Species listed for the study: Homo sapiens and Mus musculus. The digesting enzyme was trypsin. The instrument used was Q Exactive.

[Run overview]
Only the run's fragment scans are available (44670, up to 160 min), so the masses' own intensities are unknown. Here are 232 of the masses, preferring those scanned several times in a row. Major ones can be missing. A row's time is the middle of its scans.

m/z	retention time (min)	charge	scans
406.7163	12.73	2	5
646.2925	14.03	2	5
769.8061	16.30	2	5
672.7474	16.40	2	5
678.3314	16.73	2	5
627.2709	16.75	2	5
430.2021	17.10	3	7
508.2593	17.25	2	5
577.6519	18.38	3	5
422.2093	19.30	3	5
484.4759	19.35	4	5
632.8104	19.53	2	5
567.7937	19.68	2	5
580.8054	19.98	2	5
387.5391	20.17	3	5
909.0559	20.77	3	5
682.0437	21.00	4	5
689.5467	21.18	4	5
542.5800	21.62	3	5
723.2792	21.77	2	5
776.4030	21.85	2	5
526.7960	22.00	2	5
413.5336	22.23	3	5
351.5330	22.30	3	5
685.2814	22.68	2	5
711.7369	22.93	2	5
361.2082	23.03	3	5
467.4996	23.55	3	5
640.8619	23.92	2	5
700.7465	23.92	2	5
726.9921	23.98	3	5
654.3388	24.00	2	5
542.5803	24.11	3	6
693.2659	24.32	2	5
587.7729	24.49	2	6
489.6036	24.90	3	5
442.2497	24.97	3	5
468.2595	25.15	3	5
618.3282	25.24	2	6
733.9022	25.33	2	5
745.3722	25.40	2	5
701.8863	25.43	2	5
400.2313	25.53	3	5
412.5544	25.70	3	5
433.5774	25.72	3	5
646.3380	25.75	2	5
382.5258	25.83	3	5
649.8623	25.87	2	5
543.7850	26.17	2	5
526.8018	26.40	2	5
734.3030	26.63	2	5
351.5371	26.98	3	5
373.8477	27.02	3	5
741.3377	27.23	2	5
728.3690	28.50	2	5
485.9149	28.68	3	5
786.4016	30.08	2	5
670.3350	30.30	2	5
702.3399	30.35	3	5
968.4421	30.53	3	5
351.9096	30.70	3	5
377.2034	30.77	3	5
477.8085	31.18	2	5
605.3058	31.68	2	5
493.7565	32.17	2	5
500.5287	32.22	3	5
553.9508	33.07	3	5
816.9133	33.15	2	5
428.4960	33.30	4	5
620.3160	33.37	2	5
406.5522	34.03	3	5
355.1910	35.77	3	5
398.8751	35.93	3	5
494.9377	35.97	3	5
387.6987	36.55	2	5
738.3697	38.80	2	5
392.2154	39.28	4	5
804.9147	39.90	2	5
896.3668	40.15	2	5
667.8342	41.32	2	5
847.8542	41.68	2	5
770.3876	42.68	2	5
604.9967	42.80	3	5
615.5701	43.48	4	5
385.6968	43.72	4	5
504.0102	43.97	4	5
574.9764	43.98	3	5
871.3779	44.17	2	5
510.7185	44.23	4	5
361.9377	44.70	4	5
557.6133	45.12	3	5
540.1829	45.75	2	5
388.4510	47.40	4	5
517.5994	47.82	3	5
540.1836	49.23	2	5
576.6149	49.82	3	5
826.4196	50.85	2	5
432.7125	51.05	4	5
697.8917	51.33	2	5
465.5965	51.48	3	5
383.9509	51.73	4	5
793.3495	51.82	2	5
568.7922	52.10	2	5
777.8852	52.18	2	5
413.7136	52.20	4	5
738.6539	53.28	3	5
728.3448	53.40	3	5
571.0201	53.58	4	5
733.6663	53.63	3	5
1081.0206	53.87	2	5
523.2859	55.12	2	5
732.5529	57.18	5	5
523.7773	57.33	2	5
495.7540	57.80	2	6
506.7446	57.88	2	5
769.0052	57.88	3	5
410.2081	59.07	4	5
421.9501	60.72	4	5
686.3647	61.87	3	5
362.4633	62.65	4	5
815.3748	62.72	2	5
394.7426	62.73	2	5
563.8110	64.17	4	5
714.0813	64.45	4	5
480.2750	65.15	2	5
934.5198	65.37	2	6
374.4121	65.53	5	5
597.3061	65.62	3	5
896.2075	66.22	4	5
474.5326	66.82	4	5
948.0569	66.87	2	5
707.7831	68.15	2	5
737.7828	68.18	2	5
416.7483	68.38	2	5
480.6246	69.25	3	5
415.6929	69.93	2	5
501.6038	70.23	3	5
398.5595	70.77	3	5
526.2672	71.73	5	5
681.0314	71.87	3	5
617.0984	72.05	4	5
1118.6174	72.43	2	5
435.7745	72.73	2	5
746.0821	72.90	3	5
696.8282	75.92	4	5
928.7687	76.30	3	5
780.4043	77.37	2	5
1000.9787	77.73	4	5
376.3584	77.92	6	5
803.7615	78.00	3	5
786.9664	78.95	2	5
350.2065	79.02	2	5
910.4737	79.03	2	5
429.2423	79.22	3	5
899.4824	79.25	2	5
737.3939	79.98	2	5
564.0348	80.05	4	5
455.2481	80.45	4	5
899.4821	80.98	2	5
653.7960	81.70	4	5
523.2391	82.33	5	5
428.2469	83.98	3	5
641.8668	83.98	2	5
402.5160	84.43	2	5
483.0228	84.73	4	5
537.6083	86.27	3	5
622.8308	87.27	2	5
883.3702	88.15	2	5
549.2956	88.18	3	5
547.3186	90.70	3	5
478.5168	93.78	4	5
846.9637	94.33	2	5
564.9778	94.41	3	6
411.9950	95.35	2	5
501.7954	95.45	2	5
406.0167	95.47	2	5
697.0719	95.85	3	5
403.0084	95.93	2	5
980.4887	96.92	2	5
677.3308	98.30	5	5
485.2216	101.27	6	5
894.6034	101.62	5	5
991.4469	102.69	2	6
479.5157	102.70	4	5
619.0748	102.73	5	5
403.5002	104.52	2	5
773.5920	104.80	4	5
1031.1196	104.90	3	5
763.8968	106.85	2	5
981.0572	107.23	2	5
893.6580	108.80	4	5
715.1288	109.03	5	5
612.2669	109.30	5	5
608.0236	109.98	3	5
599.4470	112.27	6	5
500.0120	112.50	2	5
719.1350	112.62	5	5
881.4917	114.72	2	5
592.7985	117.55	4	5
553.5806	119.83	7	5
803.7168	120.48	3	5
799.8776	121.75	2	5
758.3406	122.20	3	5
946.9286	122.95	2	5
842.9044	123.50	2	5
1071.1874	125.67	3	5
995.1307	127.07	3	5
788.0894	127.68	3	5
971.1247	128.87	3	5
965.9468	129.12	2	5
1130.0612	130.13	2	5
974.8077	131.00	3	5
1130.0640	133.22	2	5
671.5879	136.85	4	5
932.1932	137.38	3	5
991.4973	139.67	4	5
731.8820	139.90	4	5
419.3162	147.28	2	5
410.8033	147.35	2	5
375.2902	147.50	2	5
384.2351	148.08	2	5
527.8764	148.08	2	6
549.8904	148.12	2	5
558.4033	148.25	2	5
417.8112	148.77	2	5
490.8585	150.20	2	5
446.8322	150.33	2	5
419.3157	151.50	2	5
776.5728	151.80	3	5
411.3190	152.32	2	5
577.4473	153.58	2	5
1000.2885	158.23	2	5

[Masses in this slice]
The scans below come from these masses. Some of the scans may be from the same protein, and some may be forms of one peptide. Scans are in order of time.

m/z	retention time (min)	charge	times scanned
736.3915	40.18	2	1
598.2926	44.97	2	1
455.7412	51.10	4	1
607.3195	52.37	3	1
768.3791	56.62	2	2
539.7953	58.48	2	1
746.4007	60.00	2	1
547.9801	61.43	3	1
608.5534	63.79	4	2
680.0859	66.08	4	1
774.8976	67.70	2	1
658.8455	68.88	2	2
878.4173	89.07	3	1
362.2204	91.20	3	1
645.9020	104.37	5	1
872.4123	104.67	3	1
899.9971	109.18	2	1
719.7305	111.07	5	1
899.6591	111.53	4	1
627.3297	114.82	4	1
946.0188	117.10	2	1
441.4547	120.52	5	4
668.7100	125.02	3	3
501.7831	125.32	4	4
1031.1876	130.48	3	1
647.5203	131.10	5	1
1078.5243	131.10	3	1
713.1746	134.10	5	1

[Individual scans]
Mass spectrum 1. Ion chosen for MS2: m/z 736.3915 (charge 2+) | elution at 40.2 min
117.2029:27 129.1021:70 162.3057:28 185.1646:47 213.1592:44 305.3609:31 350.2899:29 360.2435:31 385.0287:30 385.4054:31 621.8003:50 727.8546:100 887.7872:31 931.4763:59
Proposed peptide: KLMAPGC(+57.02)EPLTVR, low
From: L-fucose kinase (FCSK, Q8N0W3), if the peptide is right
Marked peaks: y(8) 931.4763

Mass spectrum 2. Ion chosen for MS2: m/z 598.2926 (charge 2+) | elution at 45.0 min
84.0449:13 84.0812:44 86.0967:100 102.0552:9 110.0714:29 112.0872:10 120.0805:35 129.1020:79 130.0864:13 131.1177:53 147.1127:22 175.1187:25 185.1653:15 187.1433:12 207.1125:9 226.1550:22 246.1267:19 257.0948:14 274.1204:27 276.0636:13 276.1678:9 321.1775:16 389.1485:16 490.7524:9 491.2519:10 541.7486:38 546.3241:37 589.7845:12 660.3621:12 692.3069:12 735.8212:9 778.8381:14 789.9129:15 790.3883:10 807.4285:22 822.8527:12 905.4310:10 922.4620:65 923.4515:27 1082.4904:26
Proposed peptide: LC(+57.02)DFNPKSSK, very high
From: Clathrin light chain A (CLTA, P09496) (or a close relative)
Marked peaks: y(1) 147.1127, y(3) 321.1775, y(5) 546.3241, y(6) 660.3621, y(7) 807.4285, y(8) 922.4620, y(9) 1082.4904, y(9)++ 541.7486, b(2) 274.1204, b(3) 389.1485, y(1)-H2O 129.1020, y(1)-NH3 130.0864, y(8)-NH3 905.4310, a(2) 246.1267, prec-NH3++ 589.7845, int PK 226.1550, int C(+57.02)D 276.0636, imm(K-NH3) 84.0812, imm(L/I) 86.0967, imm(F) 120.0805

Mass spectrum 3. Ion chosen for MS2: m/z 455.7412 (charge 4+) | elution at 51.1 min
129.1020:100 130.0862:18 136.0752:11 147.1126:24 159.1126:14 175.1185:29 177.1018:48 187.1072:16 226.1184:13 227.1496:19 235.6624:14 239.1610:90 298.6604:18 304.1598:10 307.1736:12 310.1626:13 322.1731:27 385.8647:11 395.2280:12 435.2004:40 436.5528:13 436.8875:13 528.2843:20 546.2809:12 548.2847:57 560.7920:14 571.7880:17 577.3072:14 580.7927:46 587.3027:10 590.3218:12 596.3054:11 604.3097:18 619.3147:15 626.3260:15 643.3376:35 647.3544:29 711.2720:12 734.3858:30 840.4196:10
Proposed peptide: KRNVDSSGNKSVLMER, very high
From: Scaffold attachment factor B1 (SAFB, Q15424)
Marked peaks: y(1) 175.1185, y(2) 304.1598, y(3) 435.2004, y(4) 548.2847, y(5) 647.3544, y(6) 734.3858, y(10)++ 560.7920, y(11)++ 604.3097, b(5)++ 307.1736, b(11)++ 587.3027, b(5)-NH3++ 298.6604

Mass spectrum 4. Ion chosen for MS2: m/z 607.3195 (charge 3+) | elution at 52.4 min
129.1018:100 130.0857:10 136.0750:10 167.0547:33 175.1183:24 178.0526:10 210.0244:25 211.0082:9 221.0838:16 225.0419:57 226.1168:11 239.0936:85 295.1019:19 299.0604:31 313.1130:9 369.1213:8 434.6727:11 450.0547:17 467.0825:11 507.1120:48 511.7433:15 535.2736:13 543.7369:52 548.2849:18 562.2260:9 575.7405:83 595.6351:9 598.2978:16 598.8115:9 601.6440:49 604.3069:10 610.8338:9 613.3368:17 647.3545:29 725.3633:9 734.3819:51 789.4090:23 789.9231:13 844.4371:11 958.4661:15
The same neutral mass as scan 3, at another charge. Recurring here: scan 3's y(1), y(4), y(5), y(6) and y(11)++.
Proposed peptide: KRNVDSSGNKSVLMER, high
From: Scaffold attachment factor B1 (SAFB, Q15424)
Marked peaks: y(1) 175.1183, y(4) 548.2849, y(5) 647.3545, y(6) 734.3819, y(11)++ 604.3069, b(5) 613.3368, b(9) 958.4661, b(10)-NH3++ 535.2736, prec-NH3+++ 601.6440

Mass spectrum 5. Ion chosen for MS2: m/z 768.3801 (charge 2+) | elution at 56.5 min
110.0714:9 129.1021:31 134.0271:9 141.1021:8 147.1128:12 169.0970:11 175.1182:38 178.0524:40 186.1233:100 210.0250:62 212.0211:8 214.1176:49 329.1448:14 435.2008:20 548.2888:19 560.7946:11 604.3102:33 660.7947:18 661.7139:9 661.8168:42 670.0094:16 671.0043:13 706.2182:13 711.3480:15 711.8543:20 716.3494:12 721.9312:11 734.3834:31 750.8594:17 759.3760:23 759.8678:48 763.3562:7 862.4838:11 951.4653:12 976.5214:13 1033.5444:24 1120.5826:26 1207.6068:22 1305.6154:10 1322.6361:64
Against scan 3, the neutral mass is about 284.19 Da lighter. Shared peaks include that scan's y(1), y(3), y(4), y(6), y(10)++ and y(11)++.
Proposed peptide: NVDSSGNKSVLMER, very high
From: Scaffold attachment factor B1 (SAFB, Q15424)
Marked peaks: y(1) 175.1182, y(3) 435.2008, y(4) 548.2888, y(6) 734.3834, y(7) 862.4838, y(8) 976.5214, y(9) 1033.5444, y(10) 1120.5826, y(10)++ 560.7946, y(11) 1207.6068, y(11)++ 604.3102, y(12) 1322.6361, y(12)++ 661.8168, y(13)++ 711.3480, b(2) 214.1176, b(3) 329.1448, y(12)-NH3 1305.6154, a(2) 186.1233, prec-H2O++ 759.3760, prec-NH3++ 759.8678, y(13)++ 13C 711.8543

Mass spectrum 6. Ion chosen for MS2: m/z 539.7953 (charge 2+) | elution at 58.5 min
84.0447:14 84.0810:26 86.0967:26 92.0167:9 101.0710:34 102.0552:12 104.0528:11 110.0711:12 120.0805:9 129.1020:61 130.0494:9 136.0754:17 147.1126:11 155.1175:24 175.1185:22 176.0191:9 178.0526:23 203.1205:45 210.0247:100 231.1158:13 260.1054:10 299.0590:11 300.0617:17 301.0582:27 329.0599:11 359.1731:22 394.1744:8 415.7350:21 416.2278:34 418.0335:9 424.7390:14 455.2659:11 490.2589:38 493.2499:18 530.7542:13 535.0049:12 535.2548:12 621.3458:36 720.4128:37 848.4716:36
Proposed peptide: VMQVKNFGR, very high
From: Microfibrillar-associated protein 1 (MFAP1, P55081) (or a close relative)
Marked peaks: y(1) 175.1185, y(4) 493.2499, y(5) 621.3458, y(6) 720.4128, y(7) 848.4716, y(7)++ 424.7390, y(8)++ 490.2589, b(2) 231.1158, b(3) 359.1731, y(7)-NH3++ 416.2278, a(2) 203.1205, imm(Q-NH3) 84.0447, imm(K-NH3) 84.0810, imm(Q) 101.0710, imm(M) 104.0528, imm(F) 120.0805

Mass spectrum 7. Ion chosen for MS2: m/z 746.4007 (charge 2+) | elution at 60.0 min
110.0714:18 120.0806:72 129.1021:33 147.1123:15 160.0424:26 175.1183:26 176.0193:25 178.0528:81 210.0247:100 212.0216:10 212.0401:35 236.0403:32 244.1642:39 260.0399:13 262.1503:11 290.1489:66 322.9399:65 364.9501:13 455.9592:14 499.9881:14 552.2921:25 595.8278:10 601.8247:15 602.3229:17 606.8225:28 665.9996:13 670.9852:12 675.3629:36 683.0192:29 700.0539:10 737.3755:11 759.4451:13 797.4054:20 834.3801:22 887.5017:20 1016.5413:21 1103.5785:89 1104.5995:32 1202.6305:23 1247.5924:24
Proposed peptide: AAFVSEQQQKLSR, very high
From: Integrin alpha-3 (ITGA3, P26006)
Marked peaks: y(1) 175.1183, y(2) 262.1503, y(6) 759.4451, y(7) 887.5017, y(8) 1016.5413, y(9) 1103.5785, y(9)++ 552.2921, y(10)++ 601.8247, y(11)++ 675.3629, b(3) 290.1489, b(11)-H2O++ 606.8225, imm(F) 120.0806, y(10)++ 13C 602.3229

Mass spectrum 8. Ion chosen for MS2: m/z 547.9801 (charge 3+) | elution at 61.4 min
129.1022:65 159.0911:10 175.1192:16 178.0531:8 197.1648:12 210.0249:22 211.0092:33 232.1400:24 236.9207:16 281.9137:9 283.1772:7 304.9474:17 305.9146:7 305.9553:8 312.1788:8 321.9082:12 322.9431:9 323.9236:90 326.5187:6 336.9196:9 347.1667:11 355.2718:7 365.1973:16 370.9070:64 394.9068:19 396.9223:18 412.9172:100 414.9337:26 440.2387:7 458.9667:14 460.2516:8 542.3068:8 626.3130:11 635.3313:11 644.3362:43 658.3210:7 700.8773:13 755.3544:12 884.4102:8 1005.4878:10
Proposed peptide: KLLPGKGTTGTQLN(+0.98)GR, high
From: Protein LSM14 homolog B (LSM14B, Q9BX40)
Marked peaks: y(1) 175.1192, y(2) 232.1400, y(3) 347.1667, y(4) 460.2516, y(10) 1005.4878, y(13)++ 644.3362, y(14)++ 700.8773, b(3) 355.2718, y(13)-H2O++ 635.3313, prec-NH3+++ 542.3068

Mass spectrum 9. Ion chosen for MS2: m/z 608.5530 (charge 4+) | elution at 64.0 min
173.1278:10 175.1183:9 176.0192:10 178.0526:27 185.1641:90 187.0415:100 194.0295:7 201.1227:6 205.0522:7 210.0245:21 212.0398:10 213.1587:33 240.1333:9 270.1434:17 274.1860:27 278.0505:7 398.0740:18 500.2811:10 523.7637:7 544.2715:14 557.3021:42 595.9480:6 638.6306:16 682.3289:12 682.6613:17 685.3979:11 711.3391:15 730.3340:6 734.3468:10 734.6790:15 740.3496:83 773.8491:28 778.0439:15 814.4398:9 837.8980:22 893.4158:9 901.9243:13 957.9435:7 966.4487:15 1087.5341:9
Proposed peptide: VLSSIEQKSNEEGSEEKGPEVR, very high
From: 14-3-3 protein sigma (SFN, P31947)
Marked peaks: y(1) 175.1183, y(2) 274.1860, y(4) 500.2811, y(5) 557.3021, y(6) 685.3979, y(7) 814.4398, y(10) 1087.5341, y(10)++ 544.2715, y(13)++ 730.3340, y(14)++ 773.8491, y(15)++ 837.8980, y(16)++ 901.9243, y(18)+++ 682.3289, y(19)+++ 711.3391, y(20)+++ 740.3496, y(21)+++ 778.0439, b(2) 213.1587, y(16)-NH3++ 893.4158, b(18)-NH3++ 957.9435, a(2) 185.1641, int LS-CO 173.1278, int LS 201.1227, y(18)+++ 13C 682.6613

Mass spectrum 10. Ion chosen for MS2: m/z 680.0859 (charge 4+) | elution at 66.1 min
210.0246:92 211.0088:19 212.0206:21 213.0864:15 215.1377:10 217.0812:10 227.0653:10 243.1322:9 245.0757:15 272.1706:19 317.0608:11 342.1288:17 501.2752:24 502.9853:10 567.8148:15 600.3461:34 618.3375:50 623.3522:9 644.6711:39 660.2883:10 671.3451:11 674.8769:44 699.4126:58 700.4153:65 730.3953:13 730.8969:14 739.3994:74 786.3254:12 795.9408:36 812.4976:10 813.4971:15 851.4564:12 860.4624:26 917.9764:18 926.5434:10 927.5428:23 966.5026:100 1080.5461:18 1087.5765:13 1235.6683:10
Proposed peptide: AIEDEGGNPDEIEITSEGNKKTSKR, high
From: Scaffold attachment factor B1 (SAFB, Q15424)
Marked peaks: y(10)++ 567.8148, y(11) 1235.6683, y(11)++ 618.3375, y(12)++ 674.8769, y(13)++ 739.3994, y(14)++ 795.9408, y(15)++ 860.4624, y(16)++ 917.9764, y(17)++ 966.5026, y(17)+++ 644.6711, y(20)++ 1080.5461, b(8) 786.3254, y(13)-H2O++ 730.3953, y(15)-H2O++ 851.4564, int PD 213.0864, int IT 215.1377, int SE 217.0812, int ED-H2O 227.0653, int IE 243.1322, int ED 245.0757, int PDE 342.1288, y(13)-H2O++ 13C 730.8969

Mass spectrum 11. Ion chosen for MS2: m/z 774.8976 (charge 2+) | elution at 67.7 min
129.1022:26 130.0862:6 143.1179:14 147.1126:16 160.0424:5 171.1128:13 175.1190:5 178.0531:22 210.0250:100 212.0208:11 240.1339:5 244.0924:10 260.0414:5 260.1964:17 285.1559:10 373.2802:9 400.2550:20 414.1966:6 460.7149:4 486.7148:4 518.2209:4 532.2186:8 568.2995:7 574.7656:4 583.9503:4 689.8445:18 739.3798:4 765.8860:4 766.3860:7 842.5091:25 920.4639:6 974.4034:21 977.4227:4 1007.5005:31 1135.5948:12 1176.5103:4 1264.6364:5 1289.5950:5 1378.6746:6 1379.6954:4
Proposed peptide: AVNEKSC(+57.02)NC(+57.02)LLLK, very high
From: Alpha-enolase (ENO1, P06733)
Marked peaks: y(1) 147.1126, y(2) 260.1964, y(3) 373.2802, y(7) 920.4639, y(8) 1007.5005, y(9) 1135.5948, y(9)++ 568.2995, y(10) 1264.6364, y(11) 1378.6746, y(11)++ 689.8445, y(12)++ 739.3798, b(2) 171.1128, b(3) 285.1559, b(4) 414.1966, b(9)++ 532.2186, b(10) 1176.5103, b(11) 1289.5950, y(1)-H2O 129.1022, y(1)-NH3 130.0862, a(2) 143.1179, prec-H2O++ 765.8860, prec-NH3++ 766.3860, int NE 244.0924

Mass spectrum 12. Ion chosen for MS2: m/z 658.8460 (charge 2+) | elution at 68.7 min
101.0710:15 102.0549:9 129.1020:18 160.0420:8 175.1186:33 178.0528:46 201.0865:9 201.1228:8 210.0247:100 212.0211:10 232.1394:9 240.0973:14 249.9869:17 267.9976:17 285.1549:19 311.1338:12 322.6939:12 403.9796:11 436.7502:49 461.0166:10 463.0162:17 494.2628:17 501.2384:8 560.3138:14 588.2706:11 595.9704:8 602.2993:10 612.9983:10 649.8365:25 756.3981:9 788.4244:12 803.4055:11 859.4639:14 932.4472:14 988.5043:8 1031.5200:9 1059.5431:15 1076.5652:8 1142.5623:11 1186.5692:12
Proposed peptide: ISEDVEERLAR, very high
From: Microfibrillar-associated protein 1 (MFAP1, P55081) (or a close relative)
Marked peaks: y(1) 175.1186, y(5)++ 322.6939, y(7)++ 436.7502, y(8)++ 494.2628, y(10)++ 602.2993, b(2) 201.1228, b(10) 1142.5623, y(6)-NH3 756.3981, y(10)-NH3 1186.5692, prec-H2O++ 649.8365, imm(E) 102.0549

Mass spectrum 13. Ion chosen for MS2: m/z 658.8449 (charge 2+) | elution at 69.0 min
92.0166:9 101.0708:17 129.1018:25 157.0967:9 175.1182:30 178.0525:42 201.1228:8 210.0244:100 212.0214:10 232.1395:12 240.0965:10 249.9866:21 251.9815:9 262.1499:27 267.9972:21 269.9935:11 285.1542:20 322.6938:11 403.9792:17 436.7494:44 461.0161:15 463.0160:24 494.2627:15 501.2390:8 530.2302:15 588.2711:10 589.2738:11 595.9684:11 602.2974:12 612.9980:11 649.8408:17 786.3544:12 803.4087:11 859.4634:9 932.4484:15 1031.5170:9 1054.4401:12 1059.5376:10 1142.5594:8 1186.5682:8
The same precursor as scan 12 and at about the same time. Shared peaks include scan 12's b(2), b(10), y(1), y(5)++, y(7)++, y(8)++ and y(10)++.
Proposed peptide: ISEDVEERLAR, very high
From: Microfibrillar-associated protein 1 (MFAP1, P55081) (or a close relative)
Marked peaks: y(1) 175.1182, y(5)++ 322.6938, y(7)++ 436.7494, y(8)++ 494.2627, y(10)++ 602.2974, b(2) 201.1228, b(10) 1142.5594, y(10)-NH3 1186.5682, prec-H2O++ 649.8408

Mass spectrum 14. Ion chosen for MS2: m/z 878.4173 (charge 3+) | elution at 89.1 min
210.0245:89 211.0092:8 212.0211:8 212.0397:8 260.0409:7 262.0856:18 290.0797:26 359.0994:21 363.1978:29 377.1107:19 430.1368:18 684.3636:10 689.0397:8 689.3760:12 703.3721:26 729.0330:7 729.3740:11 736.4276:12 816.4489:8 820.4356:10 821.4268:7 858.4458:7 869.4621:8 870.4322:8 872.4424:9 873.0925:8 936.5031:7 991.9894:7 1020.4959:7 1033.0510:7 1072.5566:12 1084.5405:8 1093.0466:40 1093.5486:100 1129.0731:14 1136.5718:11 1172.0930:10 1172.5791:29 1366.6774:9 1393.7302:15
Proposed peptide: C(+57.02)ESAPGC(+57.02)GVWQ(+0.98)RPVIDNPNYKGK, very low; C(+57.02)ESAPGC(+57.02)GVWQRPVIDNPN(+0.98)YKGK, very low; C(+57.02)ESAPGC(+57.02)GVWQRPVIDN(+0.98)PNYKGK, very low
Positional isomers that this scan does not fully resolve.
From: Calnexin (CANX, P27824)
Marked peaks (top candidate): y(7) 820.4356, y(14)++ 858.4458, y(16)++ 936.5031, y(19)++ 1093.5486, y(20)++ 1129.0731, y(21)++ 1172.5791, b(2) 290.0797, b(3) 377.1107, y(19)-H2O++ 1084.5405, b(3)-H2O 359.0994, b(4)-H2O 430.1368, a(2) 262.0856

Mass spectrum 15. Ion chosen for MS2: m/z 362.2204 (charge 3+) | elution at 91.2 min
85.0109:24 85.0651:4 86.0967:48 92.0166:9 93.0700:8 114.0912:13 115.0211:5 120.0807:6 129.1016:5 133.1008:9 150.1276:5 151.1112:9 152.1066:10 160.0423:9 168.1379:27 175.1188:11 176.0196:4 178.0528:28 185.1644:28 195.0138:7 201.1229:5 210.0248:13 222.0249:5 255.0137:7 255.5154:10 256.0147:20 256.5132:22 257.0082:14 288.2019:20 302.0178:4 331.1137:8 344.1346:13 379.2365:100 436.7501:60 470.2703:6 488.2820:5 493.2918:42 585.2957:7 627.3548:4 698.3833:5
Proposed peptide: VIDLRAELR, very high
From: Scaffold attachment factor B1 (SAFB, Q15424)
Marked peaks: y(1) 175.1188, y(2) 288.2019, y(4) 488.2820, y(6)++ 379.2365, y(7)++ 436.7501, y(8)++ 493.2918, y(4)-H2O 470.2703, y(5)-NH3 627.3548, a(2) 185.1644, imm(L/I) 86.0967

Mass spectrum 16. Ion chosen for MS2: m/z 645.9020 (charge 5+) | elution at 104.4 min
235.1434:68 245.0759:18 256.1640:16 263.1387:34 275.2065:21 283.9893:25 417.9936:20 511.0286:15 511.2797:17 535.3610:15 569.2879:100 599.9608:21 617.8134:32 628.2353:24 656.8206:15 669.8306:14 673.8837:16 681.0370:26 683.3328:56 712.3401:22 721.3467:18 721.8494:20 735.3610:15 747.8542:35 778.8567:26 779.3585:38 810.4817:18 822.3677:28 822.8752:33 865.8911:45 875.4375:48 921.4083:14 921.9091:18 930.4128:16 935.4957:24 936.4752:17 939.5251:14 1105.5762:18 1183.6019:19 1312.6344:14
Proposed peptide: YVSGKRPDYAPMESSDEEDEEFQFIKK via the M+1 peak, very high
From: Microfibrillar-associated protein 1 (MFAP1, P55081) (or a close relative)
Marked peaks: y(2) 275.2065, y(4) 535.3610, y(6) 810.4817, y(7) 939.5251, y(9) 1183.6019, y(10) 1312.6344, y(10)++ 656.8206, y(11)++ 721.3467, y(12)++ 778.8567, y(13)++ 822.3677, y(14)++ 865.8911, y(15)++ 930.4128, b(2) 263.1387, b(10)++ 569.2879, b(11)++ 617.8134, b(12)++ 683.3328, b(13)++ 747.8542, y(11)-H2O++ 712.3401, y(15)-H2O++ 921.4083, y(15)-NH3++ 921.9091, a(2) 235.1434, int DE 245.0759, y(11)++ 13C 721.8494, y(12)++ 13C 779.3585, y(13)++ 13C 822.8752

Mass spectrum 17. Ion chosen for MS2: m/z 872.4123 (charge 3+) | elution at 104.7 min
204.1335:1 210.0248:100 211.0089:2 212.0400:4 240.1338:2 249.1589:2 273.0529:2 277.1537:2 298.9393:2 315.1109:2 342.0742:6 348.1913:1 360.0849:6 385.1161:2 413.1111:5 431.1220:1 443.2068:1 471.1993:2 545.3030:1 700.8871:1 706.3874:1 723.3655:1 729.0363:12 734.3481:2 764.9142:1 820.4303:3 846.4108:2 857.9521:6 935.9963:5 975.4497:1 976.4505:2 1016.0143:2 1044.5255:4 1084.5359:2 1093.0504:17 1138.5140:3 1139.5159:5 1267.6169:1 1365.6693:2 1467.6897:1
Proposed peptide: C(+39.99)ESAPGC(+57.02)GVWQRPVIDNPNYKGK, moderate
From: Calnexin (CANX, P27824), if the peptide is right
Marked peaks: y(2) 204.1335, y(6) 706.3874, y(7) 820.4303, y(12)++ 700.8871, y(13)++ 764.9142, y(14)++ 857.9521, y(16)++ 935.9963, y(17)++ 1016.0143, y(18)++ 1044.5255, y(19)++ 1093.0504, b(2) 273.0529, b(3) 360.0849, b(4) 431.1220, y(19)-NH3++ 1084.5359, b(3)-H2O 342.0742, b(4)-H2O 413.1111, int PGC(+57.02) 315.1109, int PGC(+57.02)GV 471.1993

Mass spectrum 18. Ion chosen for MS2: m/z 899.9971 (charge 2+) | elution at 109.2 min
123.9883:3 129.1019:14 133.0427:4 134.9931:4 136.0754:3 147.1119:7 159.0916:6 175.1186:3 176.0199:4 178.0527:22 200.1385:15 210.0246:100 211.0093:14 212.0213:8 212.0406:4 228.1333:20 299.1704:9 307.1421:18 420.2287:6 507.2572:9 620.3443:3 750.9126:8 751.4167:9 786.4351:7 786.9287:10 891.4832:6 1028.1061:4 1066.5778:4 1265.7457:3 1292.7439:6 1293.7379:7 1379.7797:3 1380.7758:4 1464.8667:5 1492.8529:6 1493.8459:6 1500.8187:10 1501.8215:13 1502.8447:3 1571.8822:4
Proposed peptide: NIAPNISRAEIISLC(+57.02)K, very high
From: Serrate RNA effector molecule homolog (SRRT, Q9BXP5)
Marked peaks: y(1) 147.1119, y(2) 307.1421, y(3) 420.2287, y(4) 507.2572, y(5) 620.3443, y(13) 1500.8187, y(13)++ 750.9126, y(14) 1571.8822, y(14)++ 786.4351, b(2) 228.1333, b(3) 299.1704, b(10) 1066.5778, b(12) 1292.7439, b(13) 1379.7797, b(14) 1492.8529, y(1)-H2O 129.1019, a(2) 200.1385, prec-NH3++ 891.4832, imm(C(cam)) 133.0427, y(13)++ 13C 751.4167, b(12) 13C 1293.7379, b(13) 13C 1380.7758, b(14) 13C 1493.8459, y(13) 13C 1501.8215

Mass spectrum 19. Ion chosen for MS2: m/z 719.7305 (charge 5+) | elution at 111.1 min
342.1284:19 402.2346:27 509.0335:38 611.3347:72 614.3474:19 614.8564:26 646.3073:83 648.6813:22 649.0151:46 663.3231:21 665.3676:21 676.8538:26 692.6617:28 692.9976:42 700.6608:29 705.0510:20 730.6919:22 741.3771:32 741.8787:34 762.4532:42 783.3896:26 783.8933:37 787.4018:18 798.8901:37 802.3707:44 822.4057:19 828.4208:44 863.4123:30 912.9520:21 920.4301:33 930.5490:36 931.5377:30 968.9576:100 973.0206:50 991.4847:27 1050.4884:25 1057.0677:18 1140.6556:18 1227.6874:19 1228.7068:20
Proposed peptide: IVHSLDYYNTC(+57.02)EYPNEDEMPNRC(+57.02)GIIHVR, high
From: Serrate RNA effector molecule homolog (SRRT, Q9BXP5)
Marked peaks: y(10)++ 611.3347, y(11)++ 676.8538, y(12)++ 741.3771, y(13)++ 798.8901, y(14)++ 863.4123, y(15)++ 920.4301, y(16)++ 968.9576, y(16)+++ 646.3073, y(17)++ 1050.4884, y(17)+++ 700.6608, b(7) 828.4208, b(8) 991.4847, y(12)++ 13C 741.8787

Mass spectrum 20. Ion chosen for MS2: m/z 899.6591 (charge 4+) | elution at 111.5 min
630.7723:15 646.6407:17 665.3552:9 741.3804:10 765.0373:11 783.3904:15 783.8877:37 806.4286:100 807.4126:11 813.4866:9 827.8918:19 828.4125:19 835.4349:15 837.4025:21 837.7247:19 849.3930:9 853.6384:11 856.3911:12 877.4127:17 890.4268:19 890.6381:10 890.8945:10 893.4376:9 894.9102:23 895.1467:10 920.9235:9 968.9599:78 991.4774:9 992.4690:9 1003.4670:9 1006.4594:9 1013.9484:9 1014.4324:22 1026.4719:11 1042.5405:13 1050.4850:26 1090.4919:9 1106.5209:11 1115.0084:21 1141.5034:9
Proposed peptide: IVHSLDYYN(+0.98)TC(+57.02)EYPNEDEMPNRC(+57.02)GIIHVR, low; IVHSLDYYNTC(+57.02)EYPNEDEMPNRC(+57.02)GIIHVR via the M+1 peak, low
The extra dalton could be deamidation or an isotope peak.
From: Serrate RNA effector molecule homolog (SRRT, Q9BXP5)
Marked peaks (top candidate): y(12)++ 741.3804, y(16)++ 968.9599, y(17)++ 1050.4850, y(18)++ 1115.0084, b(6) 665.3552, b(7) 828.4125, b(8) 991.4774, b(9) 1106.5209, prec-H2O++++ 895.1467

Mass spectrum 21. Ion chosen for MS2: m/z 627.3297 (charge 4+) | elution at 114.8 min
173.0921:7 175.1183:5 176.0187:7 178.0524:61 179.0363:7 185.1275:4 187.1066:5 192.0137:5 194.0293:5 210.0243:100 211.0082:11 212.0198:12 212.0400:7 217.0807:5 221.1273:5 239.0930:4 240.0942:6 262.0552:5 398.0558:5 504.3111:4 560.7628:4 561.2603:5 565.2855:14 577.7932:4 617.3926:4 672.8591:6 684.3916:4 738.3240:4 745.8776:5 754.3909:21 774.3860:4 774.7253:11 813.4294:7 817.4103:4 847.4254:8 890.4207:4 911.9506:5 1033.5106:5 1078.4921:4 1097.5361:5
Proposed peptide: AIKELEEWYARQDEQLQKTK, high
From: Clathrin light chain A (CLTA, P09496)
Marked peaks: y(4) 504.3111, y(5) 617.3926, y(11)++ 672.8591, y(12)++ 754.3909, y(13)++ 847.4254, y(13)+++ 565.2855, y(14)++ 911.9506, y(17)++ 1097.5361, y(18)+++ 774.7253, b(2) 185.1275, b(6) 684.3916, b(7) 813.4294, y(12)-NH3++ 745.8776

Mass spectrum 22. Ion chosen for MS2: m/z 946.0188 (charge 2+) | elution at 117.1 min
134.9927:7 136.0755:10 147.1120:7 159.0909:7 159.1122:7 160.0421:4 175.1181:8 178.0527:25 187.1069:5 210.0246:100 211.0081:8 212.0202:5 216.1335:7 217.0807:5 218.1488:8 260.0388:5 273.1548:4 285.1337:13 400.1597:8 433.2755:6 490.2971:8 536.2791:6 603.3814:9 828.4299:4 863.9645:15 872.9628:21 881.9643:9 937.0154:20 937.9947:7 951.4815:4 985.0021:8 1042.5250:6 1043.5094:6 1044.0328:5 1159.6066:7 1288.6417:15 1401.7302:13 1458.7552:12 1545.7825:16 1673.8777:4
Proposed peptide: YNQLLRIEEELGSKAK, low; YNQILRIEEELGSKAK, low
The I/L forms fit the peaks equally well.
From: Alpha-enolase (ENO1, P06733)
Marked peaks (top candidate): y(1) 147.1120, y(2) 218.1488, y(4) 433.2755, y(5) 490.2971, y(6) 603.3814, b(9) 1159.6066, b(10) 1288.6417, b(11) 1401.7302, b(12) 1458.7552, b(13) 1545.7825, b(14) 1673.8777, b(15)++ 872.9628, b(14)-H2O++ 828.4299, b(15)-H2O++ 863.9645, prec-H2O++ 937.0154, int GSK 273.1548, imm(Y) 136.0755

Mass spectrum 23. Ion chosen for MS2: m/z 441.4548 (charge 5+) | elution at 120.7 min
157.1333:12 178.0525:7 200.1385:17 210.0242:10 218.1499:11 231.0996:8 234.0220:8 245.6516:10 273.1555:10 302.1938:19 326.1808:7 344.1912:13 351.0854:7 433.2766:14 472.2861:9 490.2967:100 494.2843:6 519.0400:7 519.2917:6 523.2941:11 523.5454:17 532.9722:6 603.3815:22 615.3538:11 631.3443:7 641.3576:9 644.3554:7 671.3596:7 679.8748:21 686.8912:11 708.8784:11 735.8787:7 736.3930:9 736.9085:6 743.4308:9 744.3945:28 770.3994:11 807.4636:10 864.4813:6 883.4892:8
Proposed peptide: LAKYNQLLRIEEELGSKAK, low; LAKYNQILRIEEELGSKAK, low
The I/L forms fit the peaks equally well.
From: Alpha-enolase (ENO1, P06733)
Marked peaks (top candidate): y(2) 218.1499, y(4) 433.2766, y(5) 490.2967, y(5)++ 245.6516, y(6) 603.3815, y(6)++ 302.1938, y(12)++ 686.8912, y(13)++ 743.4308, y(14)++ 807.4636, y(15)++ 864.4813, y(2)-H2O 200.1385, y(5)-H2O 472.2861, a(2) 157.1333, int GSK 273.1555, int GSKA 344.1912

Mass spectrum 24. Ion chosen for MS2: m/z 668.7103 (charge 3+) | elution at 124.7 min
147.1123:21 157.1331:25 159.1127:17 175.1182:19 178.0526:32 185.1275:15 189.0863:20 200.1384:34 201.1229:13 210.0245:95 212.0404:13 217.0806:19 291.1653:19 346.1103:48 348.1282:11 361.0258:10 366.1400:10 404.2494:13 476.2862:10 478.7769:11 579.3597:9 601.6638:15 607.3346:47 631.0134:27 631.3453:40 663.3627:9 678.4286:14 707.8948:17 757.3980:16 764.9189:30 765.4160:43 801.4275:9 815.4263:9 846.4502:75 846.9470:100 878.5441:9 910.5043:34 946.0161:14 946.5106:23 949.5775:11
Proposed peptide: LAKYNQLLRIEEELGSK, low; LAKYNQILRIEEELGSK, low
The I/L forms fit the peaks equally well.
From: Alpha-enolase (ENO1, P06733)
Marked peaks (top candidate): y(1) 147.1123, y(3) 291.1653, y(4) 404.2494, y(12)++ 707.8948, y(13)++ 764.9189, y(14)++ 846.4502, y(15)++ 910.5043, y(15)+++ 607.3346, y(16)++ 946.0161, y(16)+++ 631.0134, b(2) 185.1275, b(4) 476.2862, a(2) 157.1331, y(16)+++ 13C 631.3453, y(13)++ 13C 765.4160, y(14)++ 13C 846.9470, y(16)++ 13C 946.5106

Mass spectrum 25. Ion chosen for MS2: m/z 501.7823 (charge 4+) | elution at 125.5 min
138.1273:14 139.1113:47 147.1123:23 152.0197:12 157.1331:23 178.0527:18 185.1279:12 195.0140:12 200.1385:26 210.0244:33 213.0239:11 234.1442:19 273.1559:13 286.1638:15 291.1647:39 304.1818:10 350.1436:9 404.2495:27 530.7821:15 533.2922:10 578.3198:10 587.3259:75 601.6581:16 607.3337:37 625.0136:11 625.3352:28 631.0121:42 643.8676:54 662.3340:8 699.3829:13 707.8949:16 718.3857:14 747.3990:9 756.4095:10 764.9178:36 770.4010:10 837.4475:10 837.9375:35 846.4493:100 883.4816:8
Proposed peptide: LAKYNQLLRIEEELGSK, low; LAKYNQILRIEEELGSK, low
The I/L forms fit the peaks equally well.
From: Alpha-enolase (ENO1, P06733)
Marked peaks (top candidate): y(1) 147.1123, y(2) 234.1442, y(3) 291.1647, y(4) 404.2495, y(5) 533.2922, y(6) 662.3340, y(9)++ 530.7821, y(10)++ 587.3259, y(11)++ 643.8676, y(12)++ 707.8949, y(13)++ 764.9178, y(14)++ 846.4493, y(15)+++ 607.3337, y(16)+++ 631.0121, b(2) 185.1279, b(6) 718.3857, y(3)-H2O 273.1559, y(10)-H2O++ 578.3198, y(12)-NH3++ 699.3829, y(13)-NH3++ 756.4095, y(14)-H2O++ 837.4475, y(14)-NH3++ 837.9375, a(2) 157.1331, int AK 200.1385

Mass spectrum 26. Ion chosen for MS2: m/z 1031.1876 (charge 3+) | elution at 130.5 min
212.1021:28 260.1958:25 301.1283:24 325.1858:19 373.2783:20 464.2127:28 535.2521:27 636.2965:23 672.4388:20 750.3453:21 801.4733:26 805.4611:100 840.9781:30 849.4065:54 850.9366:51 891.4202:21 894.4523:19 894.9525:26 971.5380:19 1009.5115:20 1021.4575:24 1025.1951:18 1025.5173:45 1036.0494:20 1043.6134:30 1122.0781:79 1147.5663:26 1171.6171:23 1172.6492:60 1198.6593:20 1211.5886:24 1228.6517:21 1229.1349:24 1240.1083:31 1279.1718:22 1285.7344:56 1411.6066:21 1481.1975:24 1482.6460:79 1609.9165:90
Proposed peptide: YGKDATNVGDEGGFAPNILENKEGLELLK, very high
From: Alpha-enolase (ENO1, P06733)
Marked peaks: y(2) 260.1958, y(3) 373.2783, y(6) 672.4388, y(7) 801.4733, y(9) 1043.6134, y(10) 1172.6492, y(11) 1285.7344, y(14) 1609.9165, y(14)++ 805.4611, y(15)++ 840.9781, y(18)++ 971.5380, y(19)++ 1036.0494, y(21)++ 1122.0781, y(22)++ 1171.6171, y(23)++ 1228.6517, y(24)++ 1279.1718, b(4) 464.2127, b(5) 535.2521, b(6) 636.2965, b(7) 750.3453, b(8) 849.4065, b(10) 1021.4575, b(14) 1411.6066, b(15) 1482.6460, prec-H2O+++ 1025.1951, prec-NH3+++ 1025.5173, int PN 212.1021, int PNI 325.1858

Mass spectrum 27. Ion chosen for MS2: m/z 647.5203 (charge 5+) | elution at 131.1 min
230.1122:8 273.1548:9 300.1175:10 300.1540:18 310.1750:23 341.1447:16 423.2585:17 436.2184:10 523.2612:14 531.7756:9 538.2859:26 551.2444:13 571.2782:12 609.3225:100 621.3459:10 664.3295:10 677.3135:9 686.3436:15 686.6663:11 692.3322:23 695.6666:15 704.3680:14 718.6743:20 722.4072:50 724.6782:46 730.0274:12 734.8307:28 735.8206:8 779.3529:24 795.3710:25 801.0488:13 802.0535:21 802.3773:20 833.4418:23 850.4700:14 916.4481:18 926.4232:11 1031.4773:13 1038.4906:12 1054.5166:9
Proposed peptide: SGKYDLDFKSPDDPSRYISPDQLADLYK, very high
From: Alpha-enolase (ENO1, P06733)
Marked peaks: y(2) 310.1750, y(3) 423.2585, y(4) 538.2859, y(5) 609.3225, y(6) 722.4072, y(7) 850.4700, y(9)++ 531.7756, b(3) 273.1548, b(4) 436.2184, b(5) 551.2444, b(6) 664.3295, b(7) 779.3529, b(8) 926.4232, b(9) 1054.5166, b(10)++ 571.2782, b(12)++ 677.3135, b(13)++ 734.8307, b(18)+++ 695.6666, b(19)+++ 724.6782, b(21)+++ 795.3710, y(7)-NH3 833.4418, y(9)-NH3++ 523.2612, y(18)-NH3++ 1038.4906, int SPD 300.1175, int LAD 300.1540, int PDQ 341.1447, int PSRYIS 704.3680

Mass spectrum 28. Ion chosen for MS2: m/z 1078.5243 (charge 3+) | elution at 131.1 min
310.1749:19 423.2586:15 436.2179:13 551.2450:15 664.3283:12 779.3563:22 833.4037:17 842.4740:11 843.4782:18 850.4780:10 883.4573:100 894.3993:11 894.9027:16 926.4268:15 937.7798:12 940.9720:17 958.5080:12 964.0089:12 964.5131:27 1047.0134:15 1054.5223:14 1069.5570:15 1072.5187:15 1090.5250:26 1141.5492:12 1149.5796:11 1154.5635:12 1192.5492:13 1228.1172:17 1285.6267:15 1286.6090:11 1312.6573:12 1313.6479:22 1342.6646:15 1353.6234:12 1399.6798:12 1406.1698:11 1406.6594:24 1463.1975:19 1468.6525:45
Same neutral mass as scan 27, at another charge and at about the same time. Recurring here: scan 27's b(5), b(6), b(7), b(8), b(9), y(2), y(3) and y(7).
Proposed peptide: SGKYDLDFKSPDDPSRYISPDQLADLYK, high
From: Alpha-enolase (ENO1, P06733)
Marked peaks: y(2) 310.1749, y(3) 423.2586, y(7) 850.4780, y(10) 1149.5796, y(15)++ 883.4573, y(16)++ 940.9720, y(18)++ 1047.0134, y(19)++ 1090.5250, y(20)++ 1154.5635, y(21)++ 1228.1172, y(22)++ 1285.6267, y(24)++ 1399.6798, b(4) 436.2179, b(5) 551.2450, b(6) 664.3283, b(7) 779.3563, b(8) 926.4268, b(9) 1054.5223, b(10) 1141.5492, b(12) 1353.6234, b(13) 1468.6525, b(21)++ 1192.5492, b(25)++ 1406.1698, prec-H2O+++ 1072.5187, b(25)++ 13C 1406.6594

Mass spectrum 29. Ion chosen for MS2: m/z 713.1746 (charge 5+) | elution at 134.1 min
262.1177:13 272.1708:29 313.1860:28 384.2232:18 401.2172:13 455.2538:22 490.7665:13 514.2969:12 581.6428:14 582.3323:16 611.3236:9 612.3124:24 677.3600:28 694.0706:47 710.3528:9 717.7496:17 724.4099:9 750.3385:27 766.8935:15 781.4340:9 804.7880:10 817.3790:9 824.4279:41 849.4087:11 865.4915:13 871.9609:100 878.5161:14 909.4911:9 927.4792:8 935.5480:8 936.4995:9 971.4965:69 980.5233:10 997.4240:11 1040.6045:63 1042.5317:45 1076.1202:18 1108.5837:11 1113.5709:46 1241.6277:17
Against scan 26, this peptide measures about 470.30 Da heavier. Shared peaks include scan 26's b(7) and b(8). Shifted by that mass, divided by the ion's charge: scan 26's y(14)++ to 1040.6045 (y(19)++ here), y(15)++ to 1076.1202 (y(20)++ here).
Proposed peptide: YGKDATNVGDEGGFAPNILENKEGLELLKTAIGK, low
From: Alpha-enolase (ENO1, P06733), if the peptide is right
Marked peaks: y(16)++ 878.5161, y(19)++ 1040.6045, y(19)+++ 694.0706, y(20)++ 1076.1202, y(20)+++ 717.7496, y(23)+++ 804.7880, b(7) 750.3385, b(8) 849.4087, int GGF 262.1177
Likely co-fragmented peptide: VGRPSNIGQAQPIIDQLAEEARAFNR [z=4] - b(6) 611.3236, b(7) 724.4099, b(8) 781.4340, b(9) 909.4911, b(10) 980.5233, b(11) 1108.5837

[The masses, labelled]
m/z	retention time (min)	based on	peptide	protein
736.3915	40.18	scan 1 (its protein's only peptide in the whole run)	KLMAPGC(+57.02)EPLTVR (uncertain)	FCSK, if the peptide is right (rests on one peptide)
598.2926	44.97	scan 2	LC(+57.02)DFNPKSSK	CLTA (or a close relative)
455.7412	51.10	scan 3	KRNVDSSGNKSVLMER	SAFB
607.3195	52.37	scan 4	KRNVDSSGNKSVLMER	SAFB
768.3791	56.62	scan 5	NVDSSGNKSVLMER	SAFB
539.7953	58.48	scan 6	VMQVKNFGR	MFAP1 (or a close relative)
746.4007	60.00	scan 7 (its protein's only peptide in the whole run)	AAFVSEQQQKLSR	ITGA3 (rests on one peptide)
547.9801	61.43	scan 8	KLLPGKGTTGTQLN(+0.98)GR	LSM14B
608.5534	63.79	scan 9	VLSSIEQKSNEEGSEEKGPEVR	SFN
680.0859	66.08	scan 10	AIEDEGGNPDEIEITSEGNKKTSKR	SAFB
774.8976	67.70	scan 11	AVNEKSC(+57.02)NC(+57.02)LLLK	ENO1
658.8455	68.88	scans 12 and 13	ISEDVEERLAR	MFAP1 (or a close relative)
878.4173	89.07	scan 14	C(+57.02)ESAPGC(+57.02)GVWQ(+0.98)RPVIDNPNYKGK (site uncertain)	CANX
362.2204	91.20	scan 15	VIDLRAELR	SAFB
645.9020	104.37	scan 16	YVSGKRPDYAPMESSDEEDEEFQFIKK via the M+1 peak	MFAP1 (or a close relative)
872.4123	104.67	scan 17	C(+39.99)ESAPGC(+57.02)GVWQRPVIDNPNYKGK (uncertain)	CANX, if the peptide is right
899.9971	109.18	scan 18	NIAPNISRAEIISLC(+57.02)K	SRRT
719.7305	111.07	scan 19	IVHSLDYYNTC(+57.02)EYPNEDEMPNRC(+57.02)GIIHVR	SRRT
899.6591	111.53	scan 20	IVHSLDYYN(+0.98)TC(+57.02)EYPNEDEMPNRC(+57.02)GIIHVR (uncertain)	SRRT
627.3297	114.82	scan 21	AIKELEEWYARQDEQLQKTK	CLTA
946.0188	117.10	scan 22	YNQLLRIEEELGSKAK (I or L uncertain)	ENO1
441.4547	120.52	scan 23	LAKYNQLLRIEEELGSKAK (I or L uncertain)	ENO1
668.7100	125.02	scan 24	LAKYNQLLRIEEELGSK (I or L uncertain)	ENO1
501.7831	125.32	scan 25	LAKYNQLLRIEEELGSK (I or L uncertain)	ENO1
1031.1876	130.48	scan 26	YGKDATNVGDEGGFAPNILENKEGLELLK	ENO1
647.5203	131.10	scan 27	SGKYDLDFKSPDDPSRYISPDQLADLYK	ENO1
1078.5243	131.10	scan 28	SGKYDLDFKSPDDPSRYISPDQLADLYK	ENO1
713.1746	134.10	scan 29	YGKDATNVGDEGGFAPNILENKEGLELLKTAIGK (uncertain)	ENO1, if the peptide is right

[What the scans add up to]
- Scans 2 and 21: 2 peptides of Clathrin light chain A (CLTA, P09496). These scans cover residues 139-158 and 217-226 of its 248 residues. 1 of the peptides could also come from a close relative.
- Scans 3, 4, 5, 10 and 15: 4 peptides of Scaffold attachment factor B1 (SAFB, Q15424). These scans cover residues 36-60 and 64-88 of its 915 residues.
- Scans 6, 12, 13 and 16: 3 peptides of Microfibrillar-associated protein 1 (MFAP1, P55081). These scans cover residues 39-65, 93-103 and 377-385 of its 439 residues. Each could also come from a close relative.
- Scans 11, 22, 23, 24, 25, 26, 27 and 28: 6 peptides of Alpha-enolase (ENO1, P06733). These scans cover residues 200-228, 254-281, 331-343 and 404-422 of its 434 residues. Scan 29 may belong here too.
- Scans 18, 19 and 20: 2 peptides of Serrate RNA effector molecule homolog (SRRT, Q9BXP5). These scans cover residues 427-442 and 618-646 of its 876 residues.